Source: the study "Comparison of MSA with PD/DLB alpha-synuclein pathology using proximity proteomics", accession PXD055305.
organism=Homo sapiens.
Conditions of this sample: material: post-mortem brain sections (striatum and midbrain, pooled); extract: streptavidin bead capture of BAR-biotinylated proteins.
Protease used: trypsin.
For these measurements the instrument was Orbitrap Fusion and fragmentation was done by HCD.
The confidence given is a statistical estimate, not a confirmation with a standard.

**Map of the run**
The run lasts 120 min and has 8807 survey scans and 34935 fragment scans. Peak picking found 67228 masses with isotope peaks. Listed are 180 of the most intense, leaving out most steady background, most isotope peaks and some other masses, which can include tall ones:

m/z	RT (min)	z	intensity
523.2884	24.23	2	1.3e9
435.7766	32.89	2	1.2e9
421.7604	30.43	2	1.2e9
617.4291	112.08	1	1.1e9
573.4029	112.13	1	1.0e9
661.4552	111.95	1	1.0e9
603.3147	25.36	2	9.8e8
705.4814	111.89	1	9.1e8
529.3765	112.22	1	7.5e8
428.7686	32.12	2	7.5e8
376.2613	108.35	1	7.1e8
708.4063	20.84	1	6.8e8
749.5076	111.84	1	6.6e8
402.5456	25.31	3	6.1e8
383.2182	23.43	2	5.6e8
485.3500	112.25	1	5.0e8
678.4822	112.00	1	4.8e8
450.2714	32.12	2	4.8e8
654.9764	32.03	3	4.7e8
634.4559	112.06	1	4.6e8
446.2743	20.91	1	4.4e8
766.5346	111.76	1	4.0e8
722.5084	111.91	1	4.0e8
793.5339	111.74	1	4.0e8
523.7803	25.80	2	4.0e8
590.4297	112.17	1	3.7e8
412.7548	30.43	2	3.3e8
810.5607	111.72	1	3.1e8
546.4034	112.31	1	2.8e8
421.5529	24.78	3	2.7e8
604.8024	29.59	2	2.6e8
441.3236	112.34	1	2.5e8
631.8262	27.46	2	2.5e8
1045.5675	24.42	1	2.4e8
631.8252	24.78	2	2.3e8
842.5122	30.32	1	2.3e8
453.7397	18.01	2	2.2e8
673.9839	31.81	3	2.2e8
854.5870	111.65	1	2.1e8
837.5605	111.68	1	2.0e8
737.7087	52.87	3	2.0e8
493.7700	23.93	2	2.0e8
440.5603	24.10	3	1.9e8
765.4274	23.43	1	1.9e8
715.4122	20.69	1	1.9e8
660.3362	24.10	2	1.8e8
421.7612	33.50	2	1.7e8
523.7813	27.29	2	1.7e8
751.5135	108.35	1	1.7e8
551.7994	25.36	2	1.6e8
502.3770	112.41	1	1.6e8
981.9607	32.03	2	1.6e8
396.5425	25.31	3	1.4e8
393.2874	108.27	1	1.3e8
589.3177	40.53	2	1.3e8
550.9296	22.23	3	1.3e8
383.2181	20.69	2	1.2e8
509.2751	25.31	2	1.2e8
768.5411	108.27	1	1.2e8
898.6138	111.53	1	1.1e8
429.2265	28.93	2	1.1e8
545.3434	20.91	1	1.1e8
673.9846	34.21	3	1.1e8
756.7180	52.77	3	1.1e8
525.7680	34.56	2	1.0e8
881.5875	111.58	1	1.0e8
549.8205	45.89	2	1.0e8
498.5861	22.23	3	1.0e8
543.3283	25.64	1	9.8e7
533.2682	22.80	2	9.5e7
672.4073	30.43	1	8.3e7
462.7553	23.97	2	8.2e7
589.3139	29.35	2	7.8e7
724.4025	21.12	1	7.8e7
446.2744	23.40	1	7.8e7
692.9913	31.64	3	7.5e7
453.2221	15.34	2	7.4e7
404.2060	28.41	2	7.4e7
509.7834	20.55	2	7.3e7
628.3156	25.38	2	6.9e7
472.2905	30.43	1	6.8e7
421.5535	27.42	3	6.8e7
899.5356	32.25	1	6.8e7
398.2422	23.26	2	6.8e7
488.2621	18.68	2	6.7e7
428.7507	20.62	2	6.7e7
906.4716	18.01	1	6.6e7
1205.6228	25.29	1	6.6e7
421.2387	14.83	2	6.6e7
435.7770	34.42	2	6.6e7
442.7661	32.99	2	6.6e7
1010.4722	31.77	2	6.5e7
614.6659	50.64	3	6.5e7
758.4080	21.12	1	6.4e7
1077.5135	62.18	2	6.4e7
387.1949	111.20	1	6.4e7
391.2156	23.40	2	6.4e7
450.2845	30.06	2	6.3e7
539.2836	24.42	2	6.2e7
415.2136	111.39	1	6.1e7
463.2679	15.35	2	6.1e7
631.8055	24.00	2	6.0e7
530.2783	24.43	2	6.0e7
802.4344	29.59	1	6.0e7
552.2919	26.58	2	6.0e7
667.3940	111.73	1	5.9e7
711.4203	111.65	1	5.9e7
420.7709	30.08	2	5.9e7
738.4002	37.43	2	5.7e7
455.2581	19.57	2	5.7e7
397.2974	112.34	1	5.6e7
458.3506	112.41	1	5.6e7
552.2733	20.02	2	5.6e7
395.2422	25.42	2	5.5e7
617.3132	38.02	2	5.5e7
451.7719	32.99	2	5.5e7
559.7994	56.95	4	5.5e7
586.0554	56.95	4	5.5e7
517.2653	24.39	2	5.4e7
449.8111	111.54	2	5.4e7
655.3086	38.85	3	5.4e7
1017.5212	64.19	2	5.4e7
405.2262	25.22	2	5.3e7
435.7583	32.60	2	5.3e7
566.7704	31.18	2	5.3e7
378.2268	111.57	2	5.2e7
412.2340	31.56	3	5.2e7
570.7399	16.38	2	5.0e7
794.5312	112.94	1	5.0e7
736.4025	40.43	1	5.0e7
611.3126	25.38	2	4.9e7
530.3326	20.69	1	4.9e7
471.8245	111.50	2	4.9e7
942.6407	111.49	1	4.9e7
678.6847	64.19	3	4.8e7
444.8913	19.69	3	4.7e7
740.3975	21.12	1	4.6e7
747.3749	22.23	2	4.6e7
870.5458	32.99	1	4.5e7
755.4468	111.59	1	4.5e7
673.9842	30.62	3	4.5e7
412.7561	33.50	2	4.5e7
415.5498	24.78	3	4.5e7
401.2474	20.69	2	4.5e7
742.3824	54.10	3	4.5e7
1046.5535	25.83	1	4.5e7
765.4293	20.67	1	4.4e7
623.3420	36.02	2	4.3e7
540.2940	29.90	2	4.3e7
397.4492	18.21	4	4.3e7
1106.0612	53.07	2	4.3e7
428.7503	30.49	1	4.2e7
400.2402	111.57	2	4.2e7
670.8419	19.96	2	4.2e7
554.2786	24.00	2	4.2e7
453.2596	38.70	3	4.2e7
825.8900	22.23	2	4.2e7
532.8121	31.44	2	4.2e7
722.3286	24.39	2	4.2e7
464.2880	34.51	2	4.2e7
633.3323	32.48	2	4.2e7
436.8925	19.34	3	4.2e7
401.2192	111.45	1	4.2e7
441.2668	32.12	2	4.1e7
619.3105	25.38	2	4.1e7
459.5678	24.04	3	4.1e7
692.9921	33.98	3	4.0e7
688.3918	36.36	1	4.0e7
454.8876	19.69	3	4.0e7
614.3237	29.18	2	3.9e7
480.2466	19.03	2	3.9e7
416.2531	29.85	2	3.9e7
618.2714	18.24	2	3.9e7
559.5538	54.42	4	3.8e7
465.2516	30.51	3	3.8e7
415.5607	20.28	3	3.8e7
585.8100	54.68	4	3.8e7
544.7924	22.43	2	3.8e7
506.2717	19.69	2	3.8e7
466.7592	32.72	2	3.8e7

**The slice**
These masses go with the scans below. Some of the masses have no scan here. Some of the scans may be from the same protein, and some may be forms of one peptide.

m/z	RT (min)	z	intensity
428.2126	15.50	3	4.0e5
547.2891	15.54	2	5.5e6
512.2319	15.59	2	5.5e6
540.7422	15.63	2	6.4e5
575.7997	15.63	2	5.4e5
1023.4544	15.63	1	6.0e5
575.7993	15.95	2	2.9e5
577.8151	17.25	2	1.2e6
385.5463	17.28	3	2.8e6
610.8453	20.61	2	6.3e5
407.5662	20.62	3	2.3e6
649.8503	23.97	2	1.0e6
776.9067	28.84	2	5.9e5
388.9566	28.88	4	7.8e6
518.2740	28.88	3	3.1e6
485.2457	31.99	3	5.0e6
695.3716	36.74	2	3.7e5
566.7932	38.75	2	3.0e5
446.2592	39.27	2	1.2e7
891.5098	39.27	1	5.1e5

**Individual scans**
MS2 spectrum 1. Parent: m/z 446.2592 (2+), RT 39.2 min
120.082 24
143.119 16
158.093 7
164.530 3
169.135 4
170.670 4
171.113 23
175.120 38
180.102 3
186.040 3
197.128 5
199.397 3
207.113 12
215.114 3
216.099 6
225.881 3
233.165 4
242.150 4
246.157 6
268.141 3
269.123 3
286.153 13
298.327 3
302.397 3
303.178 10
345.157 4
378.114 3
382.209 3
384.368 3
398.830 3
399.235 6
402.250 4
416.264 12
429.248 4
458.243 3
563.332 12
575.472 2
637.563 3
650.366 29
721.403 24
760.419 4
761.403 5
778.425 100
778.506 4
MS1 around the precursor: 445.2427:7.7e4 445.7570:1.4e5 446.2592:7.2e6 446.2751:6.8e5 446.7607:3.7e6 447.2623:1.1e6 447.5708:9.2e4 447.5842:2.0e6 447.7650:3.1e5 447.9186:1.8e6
Assignment: IGASFLQR
ID confidence: 0.99
From: Aspartate aminotransferase, mitochondrial (GOT2, P00505)
Ions assigned: 120.082: imm. F, 143.119: a_2, 158.093: y_1-NH3, 171.113: b_2, 175.120: y_1, 216.099: int(GAS), 242.150: b_3, 286.153: y_2-NH3, 303.178: y_2, 399.235: y_3-NH3, 416.264: y_3, 458.243: b_5-H2O, 563.332: y_4, 650.366: y_5, 721.403: y_6, 760.419: y_7-H2O, 761.403: y_7-NH3, 778.425: y_7

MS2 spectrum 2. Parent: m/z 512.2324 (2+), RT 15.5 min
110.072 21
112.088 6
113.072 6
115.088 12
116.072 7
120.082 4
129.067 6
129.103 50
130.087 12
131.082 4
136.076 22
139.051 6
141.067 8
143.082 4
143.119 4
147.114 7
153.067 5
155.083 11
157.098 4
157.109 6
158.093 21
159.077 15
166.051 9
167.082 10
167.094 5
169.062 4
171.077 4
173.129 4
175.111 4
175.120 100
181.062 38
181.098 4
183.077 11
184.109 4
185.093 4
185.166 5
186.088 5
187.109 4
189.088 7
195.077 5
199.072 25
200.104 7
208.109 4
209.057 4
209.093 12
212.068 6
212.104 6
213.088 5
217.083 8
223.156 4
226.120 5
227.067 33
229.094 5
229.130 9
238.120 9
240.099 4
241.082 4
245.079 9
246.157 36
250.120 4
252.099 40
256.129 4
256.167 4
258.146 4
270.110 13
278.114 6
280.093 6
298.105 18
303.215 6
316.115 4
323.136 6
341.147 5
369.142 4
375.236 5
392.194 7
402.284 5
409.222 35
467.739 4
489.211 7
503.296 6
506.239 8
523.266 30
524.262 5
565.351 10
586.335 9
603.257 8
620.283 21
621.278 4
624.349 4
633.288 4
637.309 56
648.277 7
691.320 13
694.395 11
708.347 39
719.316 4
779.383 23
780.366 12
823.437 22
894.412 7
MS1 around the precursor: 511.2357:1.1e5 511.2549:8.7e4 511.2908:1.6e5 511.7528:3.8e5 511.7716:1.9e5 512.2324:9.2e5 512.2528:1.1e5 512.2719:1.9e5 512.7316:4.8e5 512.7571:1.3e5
Assignment: EDAANNYAR
ID confidence: 0.99
From: Tubulin alpha-1A chain (TUBA1A, Q71U36) (or a close relative)
Ions assigned: 112.088: imm. R-NH3, 115.088: int(AA-CO), 136.076: imm. Y, 143.082: int(AA), 157.109: y_1-H2O, 158.093: y_1-NH3, 175.120: y_1, 186.088: int(AN), 217.083: a_2, 227.067: b_2-H2O, 229.094: int(NN), 229.130: y_2-NH3, 245.079: b_2, 246.157: y_2, 250.120: int(NY-CO), 278.114: int(NY), 298.105: b_3-H2O, 316.115: b_3, 369.142: b_4-H2O, 392.194: y_3-NH3, 409.222: y_3, 506.239: y_4-NH3, 523.266: y_4, 620.283: y_5-NH3, 637.309: y_5, 691.320: y_6-NH3, 708.347: y_6, 779.383: y_7, 894.412: y_8

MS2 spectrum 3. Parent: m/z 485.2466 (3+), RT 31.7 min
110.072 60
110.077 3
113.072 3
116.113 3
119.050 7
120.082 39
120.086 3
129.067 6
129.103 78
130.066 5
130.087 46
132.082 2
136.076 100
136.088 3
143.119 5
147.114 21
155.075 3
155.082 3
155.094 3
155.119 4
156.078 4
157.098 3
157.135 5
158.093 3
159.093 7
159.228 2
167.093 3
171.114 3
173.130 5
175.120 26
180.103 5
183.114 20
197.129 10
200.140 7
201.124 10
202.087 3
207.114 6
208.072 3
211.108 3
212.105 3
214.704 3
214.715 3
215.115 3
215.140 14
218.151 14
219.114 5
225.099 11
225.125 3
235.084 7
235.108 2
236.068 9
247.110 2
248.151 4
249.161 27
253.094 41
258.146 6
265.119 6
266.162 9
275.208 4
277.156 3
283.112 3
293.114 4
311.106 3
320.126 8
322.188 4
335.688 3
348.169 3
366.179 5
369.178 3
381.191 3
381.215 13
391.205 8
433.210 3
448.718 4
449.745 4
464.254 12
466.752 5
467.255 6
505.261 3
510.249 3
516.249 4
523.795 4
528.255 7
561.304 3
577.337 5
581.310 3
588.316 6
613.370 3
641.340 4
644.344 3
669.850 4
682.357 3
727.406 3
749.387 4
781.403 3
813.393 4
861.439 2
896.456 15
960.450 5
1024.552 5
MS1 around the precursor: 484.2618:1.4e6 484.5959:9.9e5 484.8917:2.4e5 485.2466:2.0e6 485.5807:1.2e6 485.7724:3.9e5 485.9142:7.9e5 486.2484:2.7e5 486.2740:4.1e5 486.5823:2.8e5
Assignment: LDHKFD[Carbamidomethyl]LM[Oxidation]YAK
ID confidence: 0.70
From: Tubulin alpha-1A chain (TUBA1A, Q71U36) (or a close relative), if the peptide is right
Ions assigned: 110.072: imm. H, 120.082: imm. F, 129.103: y_1-H2O, 130.087: y_1-NH3, 136.076: imm. Y, 147.114: y_1, 200.140: y_2-H2O, 201.124: a_2, 211.108: b_2-H2O, 218.151: y_2, 348.169: b_3-H2O, 366.179: b_3, 381.191: int(DHK), 381.215: y_3, 433.210: int(FD[Carbamidomethyl]L), 464.254: y_4-CH4SO, 528.255: y_4, 561.304: int(KFD[Carbamidomethyl]L), 577.337: y_5-CH4SO, 641.340: b_5, 749.387: y_6-CH4SO, 813.393: b_6, 896.456: y_7-CH4SO, 960.450: y_7, 1024.552: y_8-CH4SO

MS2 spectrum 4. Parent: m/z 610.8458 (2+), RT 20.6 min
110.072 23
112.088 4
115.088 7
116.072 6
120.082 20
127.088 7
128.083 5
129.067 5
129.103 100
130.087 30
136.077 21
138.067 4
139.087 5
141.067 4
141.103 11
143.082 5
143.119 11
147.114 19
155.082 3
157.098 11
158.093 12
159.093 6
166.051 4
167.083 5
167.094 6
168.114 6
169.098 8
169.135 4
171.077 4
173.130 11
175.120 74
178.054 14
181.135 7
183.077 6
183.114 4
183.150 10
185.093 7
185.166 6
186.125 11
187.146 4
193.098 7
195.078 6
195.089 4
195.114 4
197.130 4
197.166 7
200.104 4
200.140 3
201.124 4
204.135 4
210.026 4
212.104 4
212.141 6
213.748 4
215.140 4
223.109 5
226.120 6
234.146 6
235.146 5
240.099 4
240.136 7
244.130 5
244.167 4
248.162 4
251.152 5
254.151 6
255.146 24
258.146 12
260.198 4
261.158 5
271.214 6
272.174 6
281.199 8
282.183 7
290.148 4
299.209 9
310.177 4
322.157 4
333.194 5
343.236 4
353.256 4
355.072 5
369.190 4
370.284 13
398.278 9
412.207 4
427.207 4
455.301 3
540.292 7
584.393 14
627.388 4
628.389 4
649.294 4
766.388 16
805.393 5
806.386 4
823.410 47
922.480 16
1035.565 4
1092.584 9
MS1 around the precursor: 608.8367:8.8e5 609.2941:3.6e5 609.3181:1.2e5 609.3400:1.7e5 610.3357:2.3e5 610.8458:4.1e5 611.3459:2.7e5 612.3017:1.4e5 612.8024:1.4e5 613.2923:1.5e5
Assignment: KGLVGPELHDR
ID confidence: 0.99
From: Plectin (PLEC, Q15149)
Ions assigned: 110.072: imm. H, 112.088: imm. R-NH3, 158.093: y_1-NH3, 168.114: b_2-H2O, 169.098: b_2-NH3, 175.120: y_1, 186.125: b_2, 254.151: int(VGP), 271.214: a_3, 281.199: b_3-H2O, 282.183: b_3-NH3, 290.148: y_2, 299.209: b_3, 370.284: a_4, 398.278: b_4, 412.207: y_7++, 427.207: y_3, 455.301: b_5, 540.292: y_4, 766.388: y_6, 805.393: y_7-H2O, 806.386: y_7-NH3, 823.410: y_7, 922.480: y_8, 1035.565: y_9, 1092.584: y_10

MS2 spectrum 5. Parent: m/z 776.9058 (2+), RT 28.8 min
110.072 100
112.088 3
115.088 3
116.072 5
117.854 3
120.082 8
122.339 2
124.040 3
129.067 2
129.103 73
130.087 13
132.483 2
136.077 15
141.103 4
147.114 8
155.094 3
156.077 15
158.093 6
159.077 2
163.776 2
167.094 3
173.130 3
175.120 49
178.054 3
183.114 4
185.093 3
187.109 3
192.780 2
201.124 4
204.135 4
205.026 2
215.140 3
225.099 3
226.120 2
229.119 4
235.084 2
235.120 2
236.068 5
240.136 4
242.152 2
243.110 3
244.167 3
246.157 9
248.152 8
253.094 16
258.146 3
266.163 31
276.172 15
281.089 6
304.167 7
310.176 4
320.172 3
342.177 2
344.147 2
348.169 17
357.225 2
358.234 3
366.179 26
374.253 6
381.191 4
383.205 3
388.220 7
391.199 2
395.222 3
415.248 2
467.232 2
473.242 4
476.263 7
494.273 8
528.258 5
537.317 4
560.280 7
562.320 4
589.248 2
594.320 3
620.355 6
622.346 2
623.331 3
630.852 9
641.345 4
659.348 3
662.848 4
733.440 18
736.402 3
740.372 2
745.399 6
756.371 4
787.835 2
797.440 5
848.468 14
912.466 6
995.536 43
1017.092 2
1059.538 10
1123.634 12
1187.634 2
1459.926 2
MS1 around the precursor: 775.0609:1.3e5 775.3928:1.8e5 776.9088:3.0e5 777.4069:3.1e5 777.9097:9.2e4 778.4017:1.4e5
Assignment: LDHKFDLM[Oxidation]YAKR
ID confidence: 0.99
From: Tubulin alpha-1A chain (TUBA1A, Q71U36) (or a close relative)
Ions assigned: 110.072: imm. H, 112.088: imm. R-NH3, 120.082: imm. F, 136.077: imm. Y, 158.093: y_1-NH3, 175.120: y_1, 201.124: a_2, 229.119: b_2, 348.169: b_3-H2O, 357.225: y_3-NH3, 366.179: b_3, 374.253: y_3, 381.191: int(DHK), 391.199: int(KFD), 476.263: b_4-H2O, 494.273: b_4, 528.258: int(DHKF), 537.317: y_4, 562.320: y_9-CH4SO++, 594.320: y_9++, 620.355: y_5-CH4SO, 623.331: b_5-H2O, 630.852: y_10-CH4SO++, 641.345: b_5, 662.848: y_10++, 733.440: y_6-CH4SO, 756.371: b_6, 797.440: y_6, 848.468: y_7-CH4SO, 912.466: y_7, 995.536: y_8-CH4SO, 1059.538: y_8, 1123.634: y_9-CH4SO, 1187.634: y_9

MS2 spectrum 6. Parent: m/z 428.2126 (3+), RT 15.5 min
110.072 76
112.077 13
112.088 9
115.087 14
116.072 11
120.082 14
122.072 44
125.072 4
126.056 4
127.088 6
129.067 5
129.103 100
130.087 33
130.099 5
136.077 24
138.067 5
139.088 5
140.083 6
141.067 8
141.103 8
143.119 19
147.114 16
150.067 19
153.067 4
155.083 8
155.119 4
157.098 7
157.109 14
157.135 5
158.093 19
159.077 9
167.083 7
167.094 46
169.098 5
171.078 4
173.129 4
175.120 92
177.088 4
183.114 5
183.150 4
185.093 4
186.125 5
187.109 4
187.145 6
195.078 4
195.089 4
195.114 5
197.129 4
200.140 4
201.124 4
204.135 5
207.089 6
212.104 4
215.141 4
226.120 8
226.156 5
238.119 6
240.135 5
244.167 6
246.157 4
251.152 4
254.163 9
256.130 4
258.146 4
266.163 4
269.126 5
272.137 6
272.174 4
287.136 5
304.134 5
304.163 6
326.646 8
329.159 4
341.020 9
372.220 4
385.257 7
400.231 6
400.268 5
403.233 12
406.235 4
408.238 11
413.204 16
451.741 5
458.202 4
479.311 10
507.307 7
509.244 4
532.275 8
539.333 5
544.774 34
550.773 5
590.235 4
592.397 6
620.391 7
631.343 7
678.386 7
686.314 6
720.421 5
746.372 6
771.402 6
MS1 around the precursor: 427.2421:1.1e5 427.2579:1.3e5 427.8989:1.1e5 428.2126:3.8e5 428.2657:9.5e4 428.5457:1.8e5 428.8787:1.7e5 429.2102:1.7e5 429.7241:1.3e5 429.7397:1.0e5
Assignment: HGE[Carbamidomethyl]RDVEVER
ID confidence: 0.40
Not ruled out: [Carbamidomethyl]-HGERDVEVER, 0.15; H[Carbamidomethyl]GERDVEVER, 0.15
From: Plectin (PLEC, Q15149), if the peptide is right
Ions assigned (best match): 110.072: imm. H, 112.088: imm. R-NH3, 157.109: y_1-H2O, 158.093: y_1-NH3, 167.094: a_2, 175.120: y_1, 195.089: b_2, 287.136: y_2-NH3, 304.163: y_2, 326.646: b_5++, 403.233: y_3, 451.741: y_7++, 458.202: int(E[Carbamidomethyl]RD), 532.275: y_4, 544.774: y_8++, 631.343: y_5, 746.372: y_6

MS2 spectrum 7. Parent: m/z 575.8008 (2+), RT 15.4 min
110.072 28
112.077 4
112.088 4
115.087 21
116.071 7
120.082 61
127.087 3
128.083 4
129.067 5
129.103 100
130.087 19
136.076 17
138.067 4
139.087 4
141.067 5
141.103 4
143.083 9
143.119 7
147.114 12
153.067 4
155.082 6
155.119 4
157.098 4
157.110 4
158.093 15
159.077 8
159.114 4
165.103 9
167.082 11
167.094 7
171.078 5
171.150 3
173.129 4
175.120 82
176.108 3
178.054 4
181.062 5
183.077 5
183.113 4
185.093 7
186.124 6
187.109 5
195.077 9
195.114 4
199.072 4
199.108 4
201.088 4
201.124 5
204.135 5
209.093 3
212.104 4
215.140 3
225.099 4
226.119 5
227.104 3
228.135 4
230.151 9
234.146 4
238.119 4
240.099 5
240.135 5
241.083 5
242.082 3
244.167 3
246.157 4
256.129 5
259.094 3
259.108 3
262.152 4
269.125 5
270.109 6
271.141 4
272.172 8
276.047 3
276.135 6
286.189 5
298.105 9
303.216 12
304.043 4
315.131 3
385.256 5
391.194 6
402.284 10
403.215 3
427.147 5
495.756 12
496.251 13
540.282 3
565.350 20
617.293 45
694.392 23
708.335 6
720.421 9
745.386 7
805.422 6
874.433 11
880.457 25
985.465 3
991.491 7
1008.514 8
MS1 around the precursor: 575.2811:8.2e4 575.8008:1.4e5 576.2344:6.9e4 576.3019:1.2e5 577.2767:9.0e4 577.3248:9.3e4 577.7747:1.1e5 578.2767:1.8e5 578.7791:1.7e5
Assignment: AAQE[Carbamidomethyl]EYVKR
ID confidence: 0.75
From: Fructose-bisphosphate aldolase A (ALDOA, P04075), if the peptide is right
Ions assigned: 112.088: imm. R-NH3, 115.087: a_2, 136.076: imm. Y, 143.083: b_2, 157.110: y_1-H2O, 158.093: y_1-NH3, 175.120: y_1, 271.141: b_3, 286.189: y_2-NH3, 303.216: y_2, 385.256: y_3-NH3, 402.284: y_3, 495.756: y_7-H2O++, 496.251: y_7-NH3++, 540.282: y_8++, 565.350: y_4, 694.392: y_5, 880.457: y_6, 991.491: y_7-NH3, 1008.514: y_7

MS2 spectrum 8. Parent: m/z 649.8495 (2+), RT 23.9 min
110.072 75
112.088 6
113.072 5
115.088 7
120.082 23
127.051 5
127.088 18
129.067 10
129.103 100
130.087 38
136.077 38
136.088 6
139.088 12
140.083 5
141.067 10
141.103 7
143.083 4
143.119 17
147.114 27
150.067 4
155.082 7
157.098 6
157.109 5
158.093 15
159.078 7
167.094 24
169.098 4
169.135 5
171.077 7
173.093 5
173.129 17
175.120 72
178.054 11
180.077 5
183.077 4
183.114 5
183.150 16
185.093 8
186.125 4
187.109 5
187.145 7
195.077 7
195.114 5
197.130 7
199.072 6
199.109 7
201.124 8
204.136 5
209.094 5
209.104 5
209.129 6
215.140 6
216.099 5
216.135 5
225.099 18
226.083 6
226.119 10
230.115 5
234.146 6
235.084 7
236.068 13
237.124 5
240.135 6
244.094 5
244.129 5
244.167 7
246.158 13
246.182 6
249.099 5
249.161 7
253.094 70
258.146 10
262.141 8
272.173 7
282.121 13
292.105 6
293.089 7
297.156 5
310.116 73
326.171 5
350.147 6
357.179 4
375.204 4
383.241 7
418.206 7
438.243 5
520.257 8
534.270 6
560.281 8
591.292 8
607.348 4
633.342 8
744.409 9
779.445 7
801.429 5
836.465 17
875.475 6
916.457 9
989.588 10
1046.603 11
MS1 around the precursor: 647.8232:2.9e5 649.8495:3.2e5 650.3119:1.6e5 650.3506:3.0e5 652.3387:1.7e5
Assignment: DHPLPE[Carbamidomethyl]VAHVK
ID confidence: 0.65
From: Cytochrome c oxidase subunit 4 isoform 1, mitochondrial (COX4I1, P13073), if the peptide is right
Ions assigned: 110.072: imm. H, 129.103: y_1-H2O, 130.087: y_1-NH3, 147.114: y_1, 225.099: a_2, 235.084: b_2-H2O, 246.182: y_2, 253.094: b_2, 350.147: b_3, 357.179: int(E[Carbamidomethyl]VA), 383.241: y_3, 560.281: b_5, 591.292: int(PE[Carbamidomethyl]VAH), 836.465: y_7, 916.457: b_8, 1046.603: y_9

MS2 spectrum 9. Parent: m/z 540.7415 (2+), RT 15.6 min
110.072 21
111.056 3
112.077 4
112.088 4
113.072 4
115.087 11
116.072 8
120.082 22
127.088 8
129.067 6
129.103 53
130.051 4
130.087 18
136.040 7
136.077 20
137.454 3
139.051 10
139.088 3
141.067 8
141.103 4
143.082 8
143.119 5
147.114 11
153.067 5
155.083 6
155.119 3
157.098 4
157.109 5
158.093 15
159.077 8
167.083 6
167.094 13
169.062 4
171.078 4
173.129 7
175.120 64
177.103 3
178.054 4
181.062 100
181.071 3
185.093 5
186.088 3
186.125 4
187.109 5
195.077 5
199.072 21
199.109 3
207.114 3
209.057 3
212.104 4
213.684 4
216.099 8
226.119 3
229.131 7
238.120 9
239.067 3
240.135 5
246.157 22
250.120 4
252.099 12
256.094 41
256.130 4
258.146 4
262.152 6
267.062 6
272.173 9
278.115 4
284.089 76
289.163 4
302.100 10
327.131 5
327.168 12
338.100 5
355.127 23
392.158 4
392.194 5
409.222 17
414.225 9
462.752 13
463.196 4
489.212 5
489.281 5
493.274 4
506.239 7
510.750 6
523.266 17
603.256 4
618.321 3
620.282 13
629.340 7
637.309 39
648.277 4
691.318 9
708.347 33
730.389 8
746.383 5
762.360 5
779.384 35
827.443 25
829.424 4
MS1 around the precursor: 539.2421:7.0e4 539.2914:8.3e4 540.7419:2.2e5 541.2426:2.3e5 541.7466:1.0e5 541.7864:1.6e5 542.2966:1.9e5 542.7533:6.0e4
Assignment: ED[Carbamidomethyl]AANNYAR
ID confidence: 0.35
Not ruled out: E[Carbamidomethyl]DAANNYAR, 0.30; [Carbamidomethyl]-EDAANNYAR, 0.10
From: Tubulin alpha-1A chain (TUBA1A, Q71U36) (or a close relative), if the peptide is right
Ions assigned (best match): 112.088: imm. R-NH3, 136.077: imm. Y, 157.109: y_1-H2O, 158.093: y_1-NH3, 175.120: y_1, 229.131: y_2-NH3, 246.157: y_2, 284.089: b_2-H2O, 302.100: b_2, 355.127: b_3-H2O, 392.158: int(NNY), 392.194: y_3-NH3, 409.222: y_3, 463.196: int(ANNY), 506.239: y_4-NH3, 523.266: y_4, 620.282: y_5-NH3, 637.309: y_5, 691.318: y_6-NH3, 708.347: y_6, 762.360: y_7-NH3, 779.384: y_7

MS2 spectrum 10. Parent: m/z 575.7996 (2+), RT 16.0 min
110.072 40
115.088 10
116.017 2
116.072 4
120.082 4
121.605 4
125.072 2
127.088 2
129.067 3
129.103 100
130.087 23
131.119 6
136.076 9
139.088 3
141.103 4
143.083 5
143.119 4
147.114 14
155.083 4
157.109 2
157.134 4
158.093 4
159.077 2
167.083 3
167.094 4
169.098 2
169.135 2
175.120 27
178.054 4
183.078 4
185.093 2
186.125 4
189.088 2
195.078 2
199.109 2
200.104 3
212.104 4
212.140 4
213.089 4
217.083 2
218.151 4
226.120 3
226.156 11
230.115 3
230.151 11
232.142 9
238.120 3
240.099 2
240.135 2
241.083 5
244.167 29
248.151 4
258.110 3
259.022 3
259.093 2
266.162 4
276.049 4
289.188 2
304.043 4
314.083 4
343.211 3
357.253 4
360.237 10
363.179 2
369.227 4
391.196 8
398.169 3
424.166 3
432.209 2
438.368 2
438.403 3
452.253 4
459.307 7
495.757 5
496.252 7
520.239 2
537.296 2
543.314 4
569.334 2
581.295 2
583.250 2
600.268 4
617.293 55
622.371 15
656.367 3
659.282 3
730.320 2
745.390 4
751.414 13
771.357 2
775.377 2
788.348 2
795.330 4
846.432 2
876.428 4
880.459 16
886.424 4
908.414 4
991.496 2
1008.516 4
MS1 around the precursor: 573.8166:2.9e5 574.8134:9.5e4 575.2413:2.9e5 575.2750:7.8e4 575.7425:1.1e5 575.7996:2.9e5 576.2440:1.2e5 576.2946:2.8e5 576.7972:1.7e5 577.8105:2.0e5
Assignment: AAQEEYVK[Carbamidomethyl]R
ID confidence: 0.75
From: Fructose-bisphosphate aldolase A (ALDOA, P04075), if the peptide is right
Ions assigned: 115.088: a_2, 125.072: b_2-H2O, 136.076: imm. Y, 143.083: b_2, 157.109: y_1-H2O, 158.093: y_1-NH3, 175.120: y_1, 343.211: y_2-NH3, 360.237: y_2, 459.307: y_3, 495.757: y_7-H2O++, 496.252: y_7-NH3++, 622.371: y_4, 751.414: y_5, 880.459: y_6, 991.496: y_7-NH3, 1008.516: y_7

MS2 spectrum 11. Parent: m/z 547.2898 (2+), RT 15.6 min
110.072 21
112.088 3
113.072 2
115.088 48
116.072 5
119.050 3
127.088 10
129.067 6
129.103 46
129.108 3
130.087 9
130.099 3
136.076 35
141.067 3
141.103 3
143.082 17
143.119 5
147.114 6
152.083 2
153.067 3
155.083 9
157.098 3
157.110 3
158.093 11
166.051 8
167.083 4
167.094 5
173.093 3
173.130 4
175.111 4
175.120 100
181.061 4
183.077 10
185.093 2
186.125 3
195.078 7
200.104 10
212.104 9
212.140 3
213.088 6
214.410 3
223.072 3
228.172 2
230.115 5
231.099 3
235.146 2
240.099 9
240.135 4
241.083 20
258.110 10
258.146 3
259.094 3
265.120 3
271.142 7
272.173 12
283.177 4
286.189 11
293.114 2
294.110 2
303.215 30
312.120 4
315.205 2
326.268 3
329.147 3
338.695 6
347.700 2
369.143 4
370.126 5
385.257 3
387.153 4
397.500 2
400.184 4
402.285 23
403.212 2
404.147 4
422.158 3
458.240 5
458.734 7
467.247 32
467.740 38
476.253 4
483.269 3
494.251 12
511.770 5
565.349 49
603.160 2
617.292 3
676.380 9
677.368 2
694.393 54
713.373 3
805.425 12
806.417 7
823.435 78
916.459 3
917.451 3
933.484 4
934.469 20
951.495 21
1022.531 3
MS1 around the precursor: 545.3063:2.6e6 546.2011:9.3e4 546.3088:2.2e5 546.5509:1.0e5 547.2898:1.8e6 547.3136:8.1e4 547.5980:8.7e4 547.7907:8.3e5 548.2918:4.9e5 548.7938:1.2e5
Assignment: AAQEEYVKR
ID confidence: 0.99
From: Fructose-bisphosphate aldolase A (ALDOA, P04075)
Ions assigned: 112.088: imm. R-NH3, 115.088: a_2, 136.076: imm. Y, 143.082: b_2, 157.110: y_1-H2O, 158.093: y_1-NH3, 175.120: y_1, 200.104: int(AQ), 228.172: int(VK), 230.115: int(QE-CO), 231.099: int(EE-CO), 240.099: int(QE-H2O), 241.083: int(EE-H2O), 258.110: int(QE), 259.094: int(EE), 265.120: int(EY-CO), 271.142: b_3, 283.177: y_4++, 286.189: y_2-NH3, 293.114: int(EY), 303.215: y_2, 329.147: int(AQE), 338.695: y_5-H2O++, 347.700: y_5++, 369.143: int(QEE-H2O), 385.257: y_3-NH3, 387.153: int(QEE), 400.184: b_4, 402.285: y_3, 403.212: y_6-H2O++, 404.147: int(EEY-H2O), 422.158: int(EEY), 467.247: y_7-H2O++, 467.740: y_7-NH3++, 476.253: y_7++, 511.770: y_8++, 565.349: y_4, 676.380: y_5-H2O, 677.368: y_5-NH3, 694.393: y_5, 805.425: y_6-H2O, 823.435: y_6, 933.484: y_7-H2O, 934.469: y_7-NH3, 951.495: y_7, 1022.531: y_8

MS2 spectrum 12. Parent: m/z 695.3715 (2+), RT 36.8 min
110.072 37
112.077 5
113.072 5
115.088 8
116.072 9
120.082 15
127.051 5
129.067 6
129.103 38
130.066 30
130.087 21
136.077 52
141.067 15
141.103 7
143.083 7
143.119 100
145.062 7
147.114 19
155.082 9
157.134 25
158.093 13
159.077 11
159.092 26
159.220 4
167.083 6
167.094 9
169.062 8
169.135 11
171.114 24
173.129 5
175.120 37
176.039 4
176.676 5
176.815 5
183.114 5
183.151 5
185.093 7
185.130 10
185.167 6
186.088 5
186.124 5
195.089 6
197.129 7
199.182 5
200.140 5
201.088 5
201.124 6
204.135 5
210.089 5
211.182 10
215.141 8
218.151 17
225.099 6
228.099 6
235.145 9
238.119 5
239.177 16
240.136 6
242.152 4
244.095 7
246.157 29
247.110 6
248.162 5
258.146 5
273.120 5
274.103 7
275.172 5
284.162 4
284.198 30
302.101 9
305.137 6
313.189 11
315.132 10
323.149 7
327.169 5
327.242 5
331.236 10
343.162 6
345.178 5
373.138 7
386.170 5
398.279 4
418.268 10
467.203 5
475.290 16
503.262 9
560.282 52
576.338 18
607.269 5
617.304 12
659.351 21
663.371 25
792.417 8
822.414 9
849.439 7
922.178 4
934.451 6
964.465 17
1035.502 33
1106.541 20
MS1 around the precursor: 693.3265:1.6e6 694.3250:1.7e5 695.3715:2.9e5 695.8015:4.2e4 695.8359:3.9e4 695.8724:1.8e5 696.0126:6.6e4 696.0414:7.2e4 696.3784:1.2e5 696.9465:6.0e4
Assignment: GILAAD[Carbamidomethyl]ESTGSIAK
ID confidence: 0.40
Not ruled out: GILAADE[Carbamidomethyl]STGSIAK, 0.30
From: Fructose-bisphosphate aldolase A (ALDOA, P04075), if the peptide is right
Ions assigned (best match): 129.103: y_1-H2O, 130.087: y_1-NH3, 143.119: a_2, 147.114: y_1, 171.114: b_2, 200.140: y_2-H2O, 201.124: y_2-NH3, 218.151: y_2, 240.136: int(GSI-H2O), 258.146: int(GSI), 284.198: b_3, 315.132: int(AAD[Carbamidomethyl]), 331.236: y_3, 373.138: int(AD[Carbamidomethyl]E), 418.268: y_4, 475.290: y_5, 576.338: y_6, 663.371: y_7, 792.417: y_8, 964.465: y_9, 1035.502: y_10, 1106.541: y_11

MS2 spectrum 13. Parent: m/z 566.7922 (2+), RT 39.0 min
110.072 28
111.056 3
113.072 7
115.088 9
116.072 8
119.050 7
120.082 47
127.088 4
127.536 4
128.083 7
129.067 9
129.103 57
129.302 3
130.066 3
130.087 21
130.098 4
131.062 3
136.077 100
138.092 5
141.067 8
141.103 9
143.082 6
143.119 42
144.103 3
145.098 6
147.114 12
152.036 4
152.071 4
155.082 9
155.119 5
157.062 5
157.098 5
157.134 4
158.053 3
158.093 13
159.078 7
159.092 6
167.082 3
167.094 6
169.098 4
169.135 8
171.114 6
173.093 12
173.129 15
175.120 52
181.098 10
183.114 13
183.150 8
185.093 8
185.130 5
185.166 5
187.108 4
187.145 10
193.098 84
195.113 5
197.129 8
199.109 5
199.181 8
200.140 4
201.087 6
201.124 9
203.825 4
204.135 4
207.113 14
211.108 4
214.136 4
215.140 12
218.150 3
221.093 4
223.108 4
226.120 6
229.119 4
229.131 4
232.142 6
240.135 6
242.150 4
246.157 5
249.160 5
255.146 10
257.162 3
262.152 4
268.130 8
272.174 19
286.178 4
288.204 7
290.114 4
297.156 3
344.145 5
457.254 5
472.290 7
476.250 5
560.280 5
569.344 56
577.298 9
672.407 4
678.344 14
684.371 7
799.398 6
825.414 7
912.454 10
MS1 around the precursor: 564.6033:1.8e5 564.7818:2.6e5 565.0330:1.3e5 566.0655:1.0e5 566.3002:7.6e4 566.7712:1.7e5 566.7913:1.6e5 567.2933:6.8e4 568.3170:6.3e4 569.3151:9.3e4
Assignment: GYLDDPTVPR
ID confidence: 0.80
From: Glucose-6-phosphate 1-dehydrogenase (G6PD, P11413), if the peptide is right
Ions assigned: 136.077: imm. Y, 158.093: y_1-NH3, 175.120: y_1, 193.098: a_2, 221.093: b_2, 255.146: y_2-NH3, 272.174: y_2, 344.145: int(LDD), 472.290: y_4, 569.344: y_5, 684.371: y_6, 799.398: y_7

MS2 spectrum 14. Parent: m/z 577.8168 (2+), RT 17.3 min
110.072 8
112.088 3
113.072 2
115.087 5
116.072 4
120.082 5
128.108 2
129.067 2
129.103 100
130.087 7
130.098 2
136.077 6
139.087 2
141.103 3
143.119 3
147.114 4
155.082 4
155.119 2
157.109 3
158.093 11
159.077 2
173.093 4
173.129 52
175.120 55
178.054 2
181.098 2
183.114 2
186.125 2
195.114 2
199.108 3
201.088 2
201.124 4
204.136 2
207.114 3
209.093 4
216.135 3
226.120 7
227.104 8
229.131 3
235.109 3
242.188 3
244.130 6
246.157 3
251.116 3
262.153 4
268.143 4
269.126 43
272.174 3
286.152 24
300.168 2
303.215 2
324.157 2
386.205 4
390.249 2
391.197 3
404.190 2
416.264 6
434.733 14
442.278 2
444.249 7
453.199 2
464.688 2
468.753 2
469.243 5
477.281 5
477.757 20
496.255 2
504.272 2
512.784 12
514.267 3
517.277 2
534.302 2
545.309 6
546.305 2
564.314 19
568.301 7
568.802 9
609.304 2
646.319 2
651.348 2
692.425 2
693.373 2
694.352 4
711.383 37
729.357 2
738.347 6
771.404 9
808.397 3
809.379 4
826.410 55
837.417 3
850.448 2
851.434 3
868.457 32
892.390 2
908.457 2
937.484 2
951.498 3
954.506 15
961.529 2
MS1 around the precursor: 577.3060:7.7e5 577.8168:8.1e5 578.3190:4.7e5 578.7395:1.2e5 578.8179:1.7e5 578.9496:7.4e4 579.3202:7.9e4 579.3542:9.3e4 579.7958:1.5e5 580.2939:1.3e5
Assignment: SLKDFSSSKR
ID confidence: 0.99
From: Syntaxin-binding protein 1 (STXBP1, P61764)
Ions assigned: 112.088: imm. R-NH3, 120.082: imm. F, 157.109: y_1-H2O, 158.093: y_1-NH3, 173.129: a_2, 175.120: y_1, 183.114: b_2-H2O, 201.124: b_2, 207.114: int(FS-CO), 216.135: int(SK), 235.109: int(FS), 242.188: int(LK), 244.130: int(KD), 303.215: y_2, 390.249: y_3, 391.197: int(KDF), 444.249: b_4, 468.753: y_8-H2O++, 469.243: y_8-NH3++, 477.281: y_4, 477.757: y_8++, 534.302: y_9++, 546.305: y_5-H2O, 564.314: y_5, 693.373: y_6-H2O, 694.352: y_6-NH3, 711.383: y_6, 808.397: y_7-H2O, 809.379: y_7-NH3, 826.410: y_7, 937.484: y_8-NH3, 954.506: y_8
Further peaks fit a co-eluting peptide: ERPPEEVAAR (2+, m/z 577.31): 246.157: y_2, 286.152: b_2, 416.264: y_4, 545.309: y_5, 609.304: b_5, 738.347: b_6, 771.404: y_7, 837.417: b_7, 868.457: y_8, 908.457: b_8

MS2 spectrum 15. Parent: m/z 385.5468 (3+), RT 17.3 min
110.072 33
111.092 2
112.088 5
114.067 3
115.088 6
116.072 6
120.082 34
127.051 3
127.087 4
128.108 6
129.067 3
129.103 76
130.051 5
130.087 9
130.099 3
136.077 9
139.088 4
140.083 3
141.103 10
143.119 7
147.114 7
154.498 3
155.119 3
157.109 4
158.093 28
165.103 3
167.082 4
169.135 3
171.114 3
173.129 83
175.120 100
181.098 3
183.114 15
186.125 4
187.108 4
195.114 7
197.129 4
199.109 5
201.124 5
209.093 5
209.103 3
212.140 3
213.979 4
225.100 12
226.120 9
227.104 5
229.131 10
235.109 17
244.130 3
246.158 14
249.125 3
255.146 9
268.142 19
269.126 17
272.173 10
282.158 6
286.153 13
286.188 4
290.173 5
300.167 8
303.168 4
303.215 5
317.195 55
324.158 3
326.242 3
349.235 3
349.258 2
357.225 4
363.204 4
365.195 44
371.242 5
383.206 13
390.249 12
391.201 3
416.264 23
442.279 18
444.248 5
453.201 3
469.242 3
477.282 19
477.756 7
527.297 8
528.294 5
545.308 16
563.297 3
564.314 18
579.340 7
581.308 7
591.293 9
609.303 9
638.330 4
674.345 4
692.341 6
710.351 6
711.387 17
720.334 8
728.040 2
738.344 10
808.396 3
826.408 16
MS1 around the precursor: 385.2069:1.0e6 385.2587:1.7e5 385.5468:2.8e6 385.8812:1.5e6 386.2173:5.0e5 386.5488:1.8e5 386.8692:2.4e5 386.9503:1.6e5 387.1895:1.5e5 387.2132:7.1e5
The same neutral mass as scan 14, at another charge and at about the same time. The peaks in common include scan 14's y_1, y_2, y_3, y_4, y_5, y_6, y_7 and y_8++.
Assignment: SLKDFSSSKR
ID confidence: 0.99
From: Syntaxin-binding protein 1 (STXBP1, P61764)
Ions assigned: 112.088: imm. R-NH3, 120.082: imm. F, 157.109: y_1-H2O, 158.093: y_1-NH3, 173.129: a_2, 175.120: y_1, 183.114: b_2-H2O, 201.124: b_2, 286.188: y_2-NH3, 303.168: int(SSK), 303.215: y_2, 390.249: y_3, 391.201: int(KDF), 444.248: b_4, 469.242: y_8-NH3++, 477.282: y_4, 477.756: y_8++, 564.314: y_5, 711.387: y_6, 808.396: y_7-H2O, 826.408: y_7
Further peaks fit a co-eluting peptide: ERPPEEVAAR (3+, m/z 385.21): 246.158: y_2, 286.153: b_2, 317.195: y_3, 383.206: b_3, 416.264: y_4, 545.308: y_5, 609.303: b_5, 738.344: b_6

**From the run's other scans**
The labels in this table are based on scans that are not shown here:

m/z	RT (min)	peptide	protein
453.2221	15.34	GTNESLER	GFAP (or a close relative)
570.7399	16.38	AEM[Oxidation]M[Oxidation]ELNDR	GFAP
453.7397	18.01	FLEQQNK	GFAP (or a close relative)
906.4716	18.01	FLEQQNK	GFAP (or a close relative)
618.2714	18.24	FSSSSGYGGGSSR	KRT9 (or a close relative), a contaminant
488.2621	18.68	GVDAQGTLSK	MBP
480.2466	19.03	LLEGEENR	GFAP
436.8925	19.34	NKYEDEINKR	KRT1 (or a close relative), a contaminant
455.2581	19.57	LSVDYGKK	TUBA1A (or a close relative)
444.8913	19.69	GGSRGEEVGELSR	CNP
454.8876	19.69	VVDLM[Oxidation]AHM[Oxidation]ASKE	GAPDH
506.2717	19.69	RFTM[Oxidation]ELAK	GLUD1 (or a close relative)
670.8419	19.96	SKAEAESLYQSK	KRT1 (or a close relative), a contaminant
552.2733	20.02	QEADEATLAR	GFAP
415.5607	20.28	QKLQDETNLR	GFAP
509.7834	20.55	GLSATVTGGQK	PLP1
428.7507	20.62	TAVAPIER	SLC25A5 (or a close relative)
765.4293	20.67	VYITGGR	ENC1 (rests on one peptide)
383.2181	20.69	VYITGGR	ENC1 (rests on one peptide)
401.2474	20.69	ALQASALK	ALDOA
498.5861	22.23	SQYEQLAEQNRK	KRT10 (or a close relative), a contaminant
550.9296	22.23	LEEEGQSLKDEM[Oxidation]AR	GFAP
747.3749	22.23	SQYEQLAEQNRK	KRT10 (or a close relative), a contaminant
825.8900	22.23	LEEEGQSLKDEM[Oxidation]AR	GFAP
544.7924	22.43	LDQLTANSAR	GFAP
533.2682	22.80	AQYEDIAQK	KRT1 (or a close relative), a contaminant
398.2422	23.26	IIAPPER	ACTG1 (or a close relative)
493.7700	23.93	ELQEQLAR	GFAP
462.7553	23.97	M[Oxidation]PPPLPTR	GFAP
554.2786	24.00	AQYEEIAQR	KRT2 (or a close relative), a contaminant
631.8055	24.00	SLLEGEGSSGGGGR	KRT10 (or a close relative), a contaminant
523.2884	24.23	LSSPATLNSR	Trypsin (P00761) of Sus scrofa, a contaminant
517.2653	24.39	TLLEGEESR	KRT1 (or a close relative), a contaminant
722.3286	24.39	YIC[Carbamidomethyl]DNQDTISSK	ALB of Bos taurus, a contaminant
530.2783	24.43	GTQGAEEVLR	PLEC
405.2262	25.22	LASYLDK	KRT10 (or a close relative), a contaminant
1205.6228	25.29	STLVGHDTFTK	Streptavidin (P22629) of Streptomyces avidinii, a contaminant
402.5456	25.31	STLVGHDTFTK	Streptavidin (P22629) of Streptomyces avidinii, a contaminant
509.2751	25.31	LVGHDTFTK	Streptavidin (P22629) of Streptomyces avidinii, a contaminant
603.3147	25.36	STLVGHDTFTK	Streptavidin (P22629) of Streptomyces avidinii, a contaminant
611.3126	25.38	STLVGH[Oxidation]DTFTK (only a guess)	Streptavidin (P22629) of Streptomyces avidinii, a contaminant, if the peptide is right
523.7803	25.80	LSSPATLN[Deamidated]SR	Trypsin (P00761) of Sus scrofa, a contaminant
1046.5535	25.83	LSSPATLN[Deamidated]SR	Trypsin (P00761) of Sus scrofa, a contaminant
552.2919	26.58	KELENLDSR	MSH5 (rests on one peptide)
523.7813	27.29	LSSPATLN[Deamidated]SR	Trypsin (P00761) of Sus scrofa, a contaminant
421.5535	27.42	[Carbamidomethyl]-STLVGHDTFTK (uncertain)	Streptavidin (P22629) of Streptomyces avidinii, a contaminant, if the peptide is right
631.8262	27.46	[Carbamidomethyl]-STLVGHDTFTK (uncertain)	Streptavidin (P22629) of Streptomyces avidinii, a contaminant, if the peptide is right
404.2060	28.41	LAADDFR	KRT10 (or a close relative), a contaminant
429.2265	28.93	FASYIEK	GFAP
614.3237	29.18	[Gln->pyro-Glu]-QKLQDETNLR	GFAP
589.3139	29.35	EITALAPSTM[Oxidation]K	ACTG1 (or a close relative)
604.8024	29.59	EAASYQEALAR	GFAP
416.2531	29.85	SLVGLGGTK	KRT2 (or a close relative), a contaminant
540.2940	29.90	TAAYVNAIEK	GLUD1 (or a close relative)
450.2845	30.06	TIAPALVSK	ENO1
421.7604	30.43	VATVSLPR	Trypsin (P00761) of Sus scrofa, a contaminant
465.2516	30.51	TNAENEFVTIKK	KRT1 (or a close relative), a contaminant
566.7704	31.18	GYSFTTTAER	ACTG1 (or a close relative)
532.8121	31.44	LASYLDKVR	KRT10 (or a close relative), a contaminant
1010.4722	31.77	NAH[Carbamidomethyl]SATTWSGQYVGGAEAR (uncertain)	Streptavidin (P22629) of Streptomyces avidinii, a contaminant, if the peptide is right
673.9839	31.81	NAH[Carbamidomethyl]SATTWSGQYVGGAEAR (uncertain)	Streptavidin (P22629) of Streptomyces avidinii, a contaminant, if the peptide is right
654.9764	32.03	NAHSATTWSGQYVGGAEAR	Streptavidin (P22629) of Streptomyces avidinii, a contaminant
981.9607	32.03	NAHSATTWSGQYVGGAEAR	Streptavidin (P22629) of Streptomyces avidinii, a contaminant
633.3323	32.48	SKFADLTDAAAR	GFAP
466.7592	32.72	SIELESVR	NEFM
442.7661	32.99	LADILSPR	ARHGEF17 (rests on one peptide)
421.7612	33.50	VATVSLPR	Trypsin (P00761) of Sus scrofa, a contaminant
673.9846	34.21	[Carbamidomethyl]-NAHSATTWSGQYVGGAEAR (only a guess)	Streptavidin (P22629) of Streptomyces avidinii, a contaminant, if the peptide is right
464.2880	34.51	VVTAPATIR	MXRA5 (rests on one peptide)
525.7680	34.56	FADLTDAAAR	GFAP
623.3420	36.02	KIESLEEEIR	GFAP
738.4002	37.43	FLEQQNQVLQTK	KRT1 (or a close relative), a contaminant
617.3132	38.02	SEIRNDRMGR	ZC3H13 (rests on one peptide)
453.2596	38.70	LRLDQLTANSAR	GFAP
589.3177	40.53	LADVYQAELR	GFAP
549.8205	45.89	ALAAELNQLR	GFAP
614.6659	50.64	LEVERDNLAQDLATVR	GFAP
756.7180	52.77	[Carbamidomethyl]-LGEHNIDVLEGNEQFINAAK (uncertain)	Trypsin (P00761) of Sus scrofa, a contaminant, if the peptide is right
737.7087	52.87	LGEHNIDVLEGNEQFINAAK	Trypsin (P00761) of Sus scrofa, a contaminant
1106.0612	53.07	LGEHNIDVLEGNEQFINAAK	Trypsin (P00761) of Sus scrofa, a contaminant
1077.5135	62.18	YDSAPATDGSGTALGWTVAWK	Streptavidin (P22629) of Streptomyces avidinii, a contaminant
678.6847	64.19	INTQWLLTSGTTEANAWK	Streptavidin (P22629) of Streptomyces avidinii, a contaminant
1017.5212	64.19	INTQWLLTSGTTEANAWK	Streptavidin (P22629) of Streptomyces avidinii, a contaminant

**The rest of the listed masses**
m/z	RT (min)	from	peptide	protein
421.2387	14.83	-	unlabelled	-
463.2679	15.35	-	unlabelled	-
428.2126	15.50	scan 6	HGE[Carbamidomethyl]RDVEVER (only a guess)	PLEC, if the peptide is right
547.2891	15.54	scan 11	AAQEEYVKR	ALDOA
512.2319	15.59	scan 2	EDAANNYAR	TUBA1A (or a close relative)
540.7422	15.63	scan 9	ED[Carbamidomethyl]AANNYAR (only a guess)	TUBA1A (or a close relative), if the peptide is right
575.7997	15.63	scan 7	AAQE[Carbamidomethyl]EYVKR (uncertain)	ALDOA, if the peptide is right
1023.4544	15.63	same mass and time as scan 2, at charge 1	EDAANNYAR	TUBA1A (or a close relative)
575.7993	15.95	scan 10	AAQEEYVK[Carbamidomethyl]R (uncertain)	ALDOA, if the peptide is right
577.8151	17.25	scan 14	SLKDFSSSKR	STXBP1
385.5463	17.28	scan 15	SLKDFSSSKR	STXBP1
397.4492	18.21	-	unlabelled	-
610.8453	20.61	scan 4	KGLVGPELHDR	PLEC
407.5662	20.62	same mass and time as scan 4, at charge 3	KGLVGPELHDR	PLEC
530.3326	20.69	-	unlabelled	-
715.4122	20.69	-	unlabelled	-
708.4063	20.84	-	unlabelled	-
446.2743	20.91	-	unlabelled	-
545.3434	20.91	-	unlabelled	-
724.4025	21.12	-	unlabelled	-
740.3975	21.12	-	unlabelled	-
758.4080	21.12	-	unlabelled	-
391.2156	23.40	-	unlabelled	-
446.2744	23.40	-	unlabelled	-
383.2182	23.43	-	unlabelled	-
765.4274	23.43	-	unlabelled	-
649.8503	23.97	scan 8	DHPLPE[Carbamidomethyl]VAHVK (uncertain)	COX4I1, if the peptide is right
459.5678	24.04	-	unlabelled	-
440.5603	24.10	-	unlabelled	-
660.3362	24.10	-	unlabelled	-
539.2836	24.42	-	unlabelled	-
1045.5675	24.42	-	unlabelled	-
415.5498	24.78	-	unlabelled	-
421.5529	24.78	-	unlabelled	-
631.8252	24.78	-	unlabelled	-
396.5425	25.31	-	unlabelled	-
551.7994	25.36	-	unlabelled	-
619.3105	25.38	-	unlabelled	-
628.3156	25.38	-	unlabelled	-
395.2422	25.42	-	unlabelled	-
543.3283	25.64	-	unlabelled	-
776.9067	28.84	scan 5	LDHKFDLM[Oxidation]YAKR	TUBA1A (or a close relative)
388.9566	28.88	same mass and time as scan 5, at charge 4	LDHKFDLM[Oxidation]YAKR	TUBA1A (or a close relative)
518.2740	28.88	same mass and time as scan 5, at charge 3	LDHKFDLM[Oxidation]YAKR	TUBA1A (or a close relative)
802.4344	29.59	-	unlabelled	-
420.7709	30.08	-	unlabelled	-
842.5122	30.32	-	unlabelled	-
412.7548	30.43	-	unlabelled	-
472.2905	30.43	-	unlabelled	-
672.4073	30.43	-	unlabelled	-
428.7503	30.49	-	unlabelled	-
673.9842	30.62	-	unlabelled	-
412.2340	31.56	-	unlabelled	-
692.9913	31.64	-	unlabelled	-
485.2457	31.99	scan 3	LDHKFD[Carbamidomethyl]LM[Oxidation]YAK (uncertain)	TUBA1A (or a close relative), if the peptide is right
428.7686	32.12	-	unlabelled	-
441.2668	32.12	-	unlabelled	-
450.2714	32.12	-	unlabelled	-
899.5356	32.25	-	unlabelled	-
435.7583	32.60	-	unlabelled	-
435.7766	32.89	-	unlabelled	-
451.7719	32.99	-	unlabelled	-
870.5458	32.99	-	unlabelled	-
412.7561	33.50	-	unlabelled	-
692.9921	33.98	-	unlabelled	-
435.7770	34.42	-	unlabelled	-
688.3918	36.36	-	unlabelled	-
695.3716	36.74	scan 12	GILAAD[Carbamidomethyl]ESTGSIAK (only a guess)	ALDOA, if the peptide is right
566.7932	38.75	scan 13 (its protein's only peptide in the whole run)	GYLDDPTVPR (uncertain)	G6PD, if the peptide is right (rests on one peptide)
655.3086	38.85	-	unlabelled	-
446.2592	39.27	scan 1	IGASFLQR	GOT2
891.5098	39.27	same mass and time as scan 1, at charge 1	IGASFLQR	GOT2
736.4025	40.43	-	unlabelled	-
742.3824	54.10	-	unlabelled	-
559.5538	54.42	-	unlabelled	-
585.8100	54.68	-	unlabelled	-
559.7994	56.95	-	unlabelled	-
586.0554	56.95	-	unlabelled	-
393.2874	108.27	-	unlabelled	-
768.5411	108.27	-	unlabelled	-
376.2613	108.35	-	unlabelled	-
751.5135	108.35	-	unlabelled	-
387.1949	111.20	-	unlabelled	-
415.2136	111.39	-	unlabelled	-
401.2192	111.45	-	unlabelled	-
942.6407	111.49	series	probably an ethoxylated polymer, in a series 44.026 Da apart in neutral mass	-
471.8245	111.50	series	probably an ethoxylated polymer, in a series 44.026 Da apart in neutral mass	-
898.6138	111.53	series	probably an ethoxylated polymer, in a series 44.026 Da apart in neutral mass	-
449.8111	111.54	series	probably an ethoxylated polymer, in a series 44.026 Da apart in neutral mass	-
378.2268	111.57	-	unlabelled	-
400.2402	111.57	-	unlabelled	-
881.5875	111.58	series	probably an ethoxylated polymer, in a series 44.026 Da apart in neutral mass	-
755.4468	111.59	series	probably an ethoxylated polymer, in a series 44.026 Da apart in neutral mass	-
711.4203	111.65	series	probably an ethoxylated polymer, in a series 44.026 Da apart in neutral mass	-
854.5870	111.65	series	probably an ethoxylated polymer, in a series 44.026 Da apart in neutral mass	-
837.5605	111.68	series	probably an ethoxylated polymer, in a series 44.026 Da apart in neutral mass	-
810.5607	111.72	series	probably an ethoxylated polymer, in a series 44.026 Da apart in neutral mass	-
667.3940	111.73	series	probably an ethoxylated polymer, in a series 44.026 Da apart in neutral mass	-
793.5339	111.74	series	probably an ethoxylated polymer, in a series 44.026 Da apart in neutral mass	-
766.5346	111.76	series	probably an ethoxylated polymer, in a series 44.026 Da apart in neutral mass	-
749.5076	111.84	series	probably an ethoxylated polymer, in a series 44.026 Da apart in neutral mass	-
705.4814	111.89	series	probably an ethoxylated polymer, in a series 44.026 Da apart in neutral mass	-
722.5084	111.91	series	probably an ethoxylated polymer, in a series 44.026 Da apart in neutral mass	-
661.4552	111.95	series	probably an ethoxylated polymer, in a series 44.026 Da apart in neutral mass	-
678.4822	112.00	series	probably an ethoxylated polymer, in a series 44.026 Da apart in neutral mass	-
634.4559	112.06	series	probably an ethoxylated polymer, in a series 44.026 Da apart in neutral mass	-
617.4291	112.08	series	probably an ethoxylated polymer, in a series 44.026 Da apart in neutral mass	-
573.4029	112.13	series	probably an ethoxylated polymer, in a series 44.026 Da apart in neutral mass	-
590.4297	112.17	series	probably an ethoxylated polymer, in a series 44.026 Da apart in neutral mass	-
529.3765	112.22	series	probably an ethoxylated polymer, in a series 44.026 Da apart in neutral mass	-
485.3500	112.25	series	probably an ethoxylated polymer, in a series 44.026 Da apart in neutral mass	-
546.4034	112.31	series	probably an ethoxylated polymer, in a series 44.026 Da apart in neutral mass	-
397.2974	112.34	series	probably an ethoxylated polymer, in a series 44.026 Da apart in neutral mass	-
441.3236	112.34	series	probably an ethoxylated polymer, in a series 44.026 Da apart in neutral mass	-
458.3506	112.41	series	probably an ethoxylated polymer, in a series 44.026 Da apart in neutral mass	-
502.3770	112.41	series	probably an ethoxylated polymer, in a series 44.026 Da apart in neutral mass	-
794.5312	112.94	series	probably an ethoxylated polymer, in a series 44.026 Da apart in neutral mass	-

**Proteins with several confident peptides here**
- Scans 2 and 5: 2 peptides of Tubulin alpha-1A chain (TUBA1A, Q71U36). These scans cover residues 97-105 and 391-402 of its 451 residues. Each could also come from a close relative. Scans 3 and 9 may belong here too.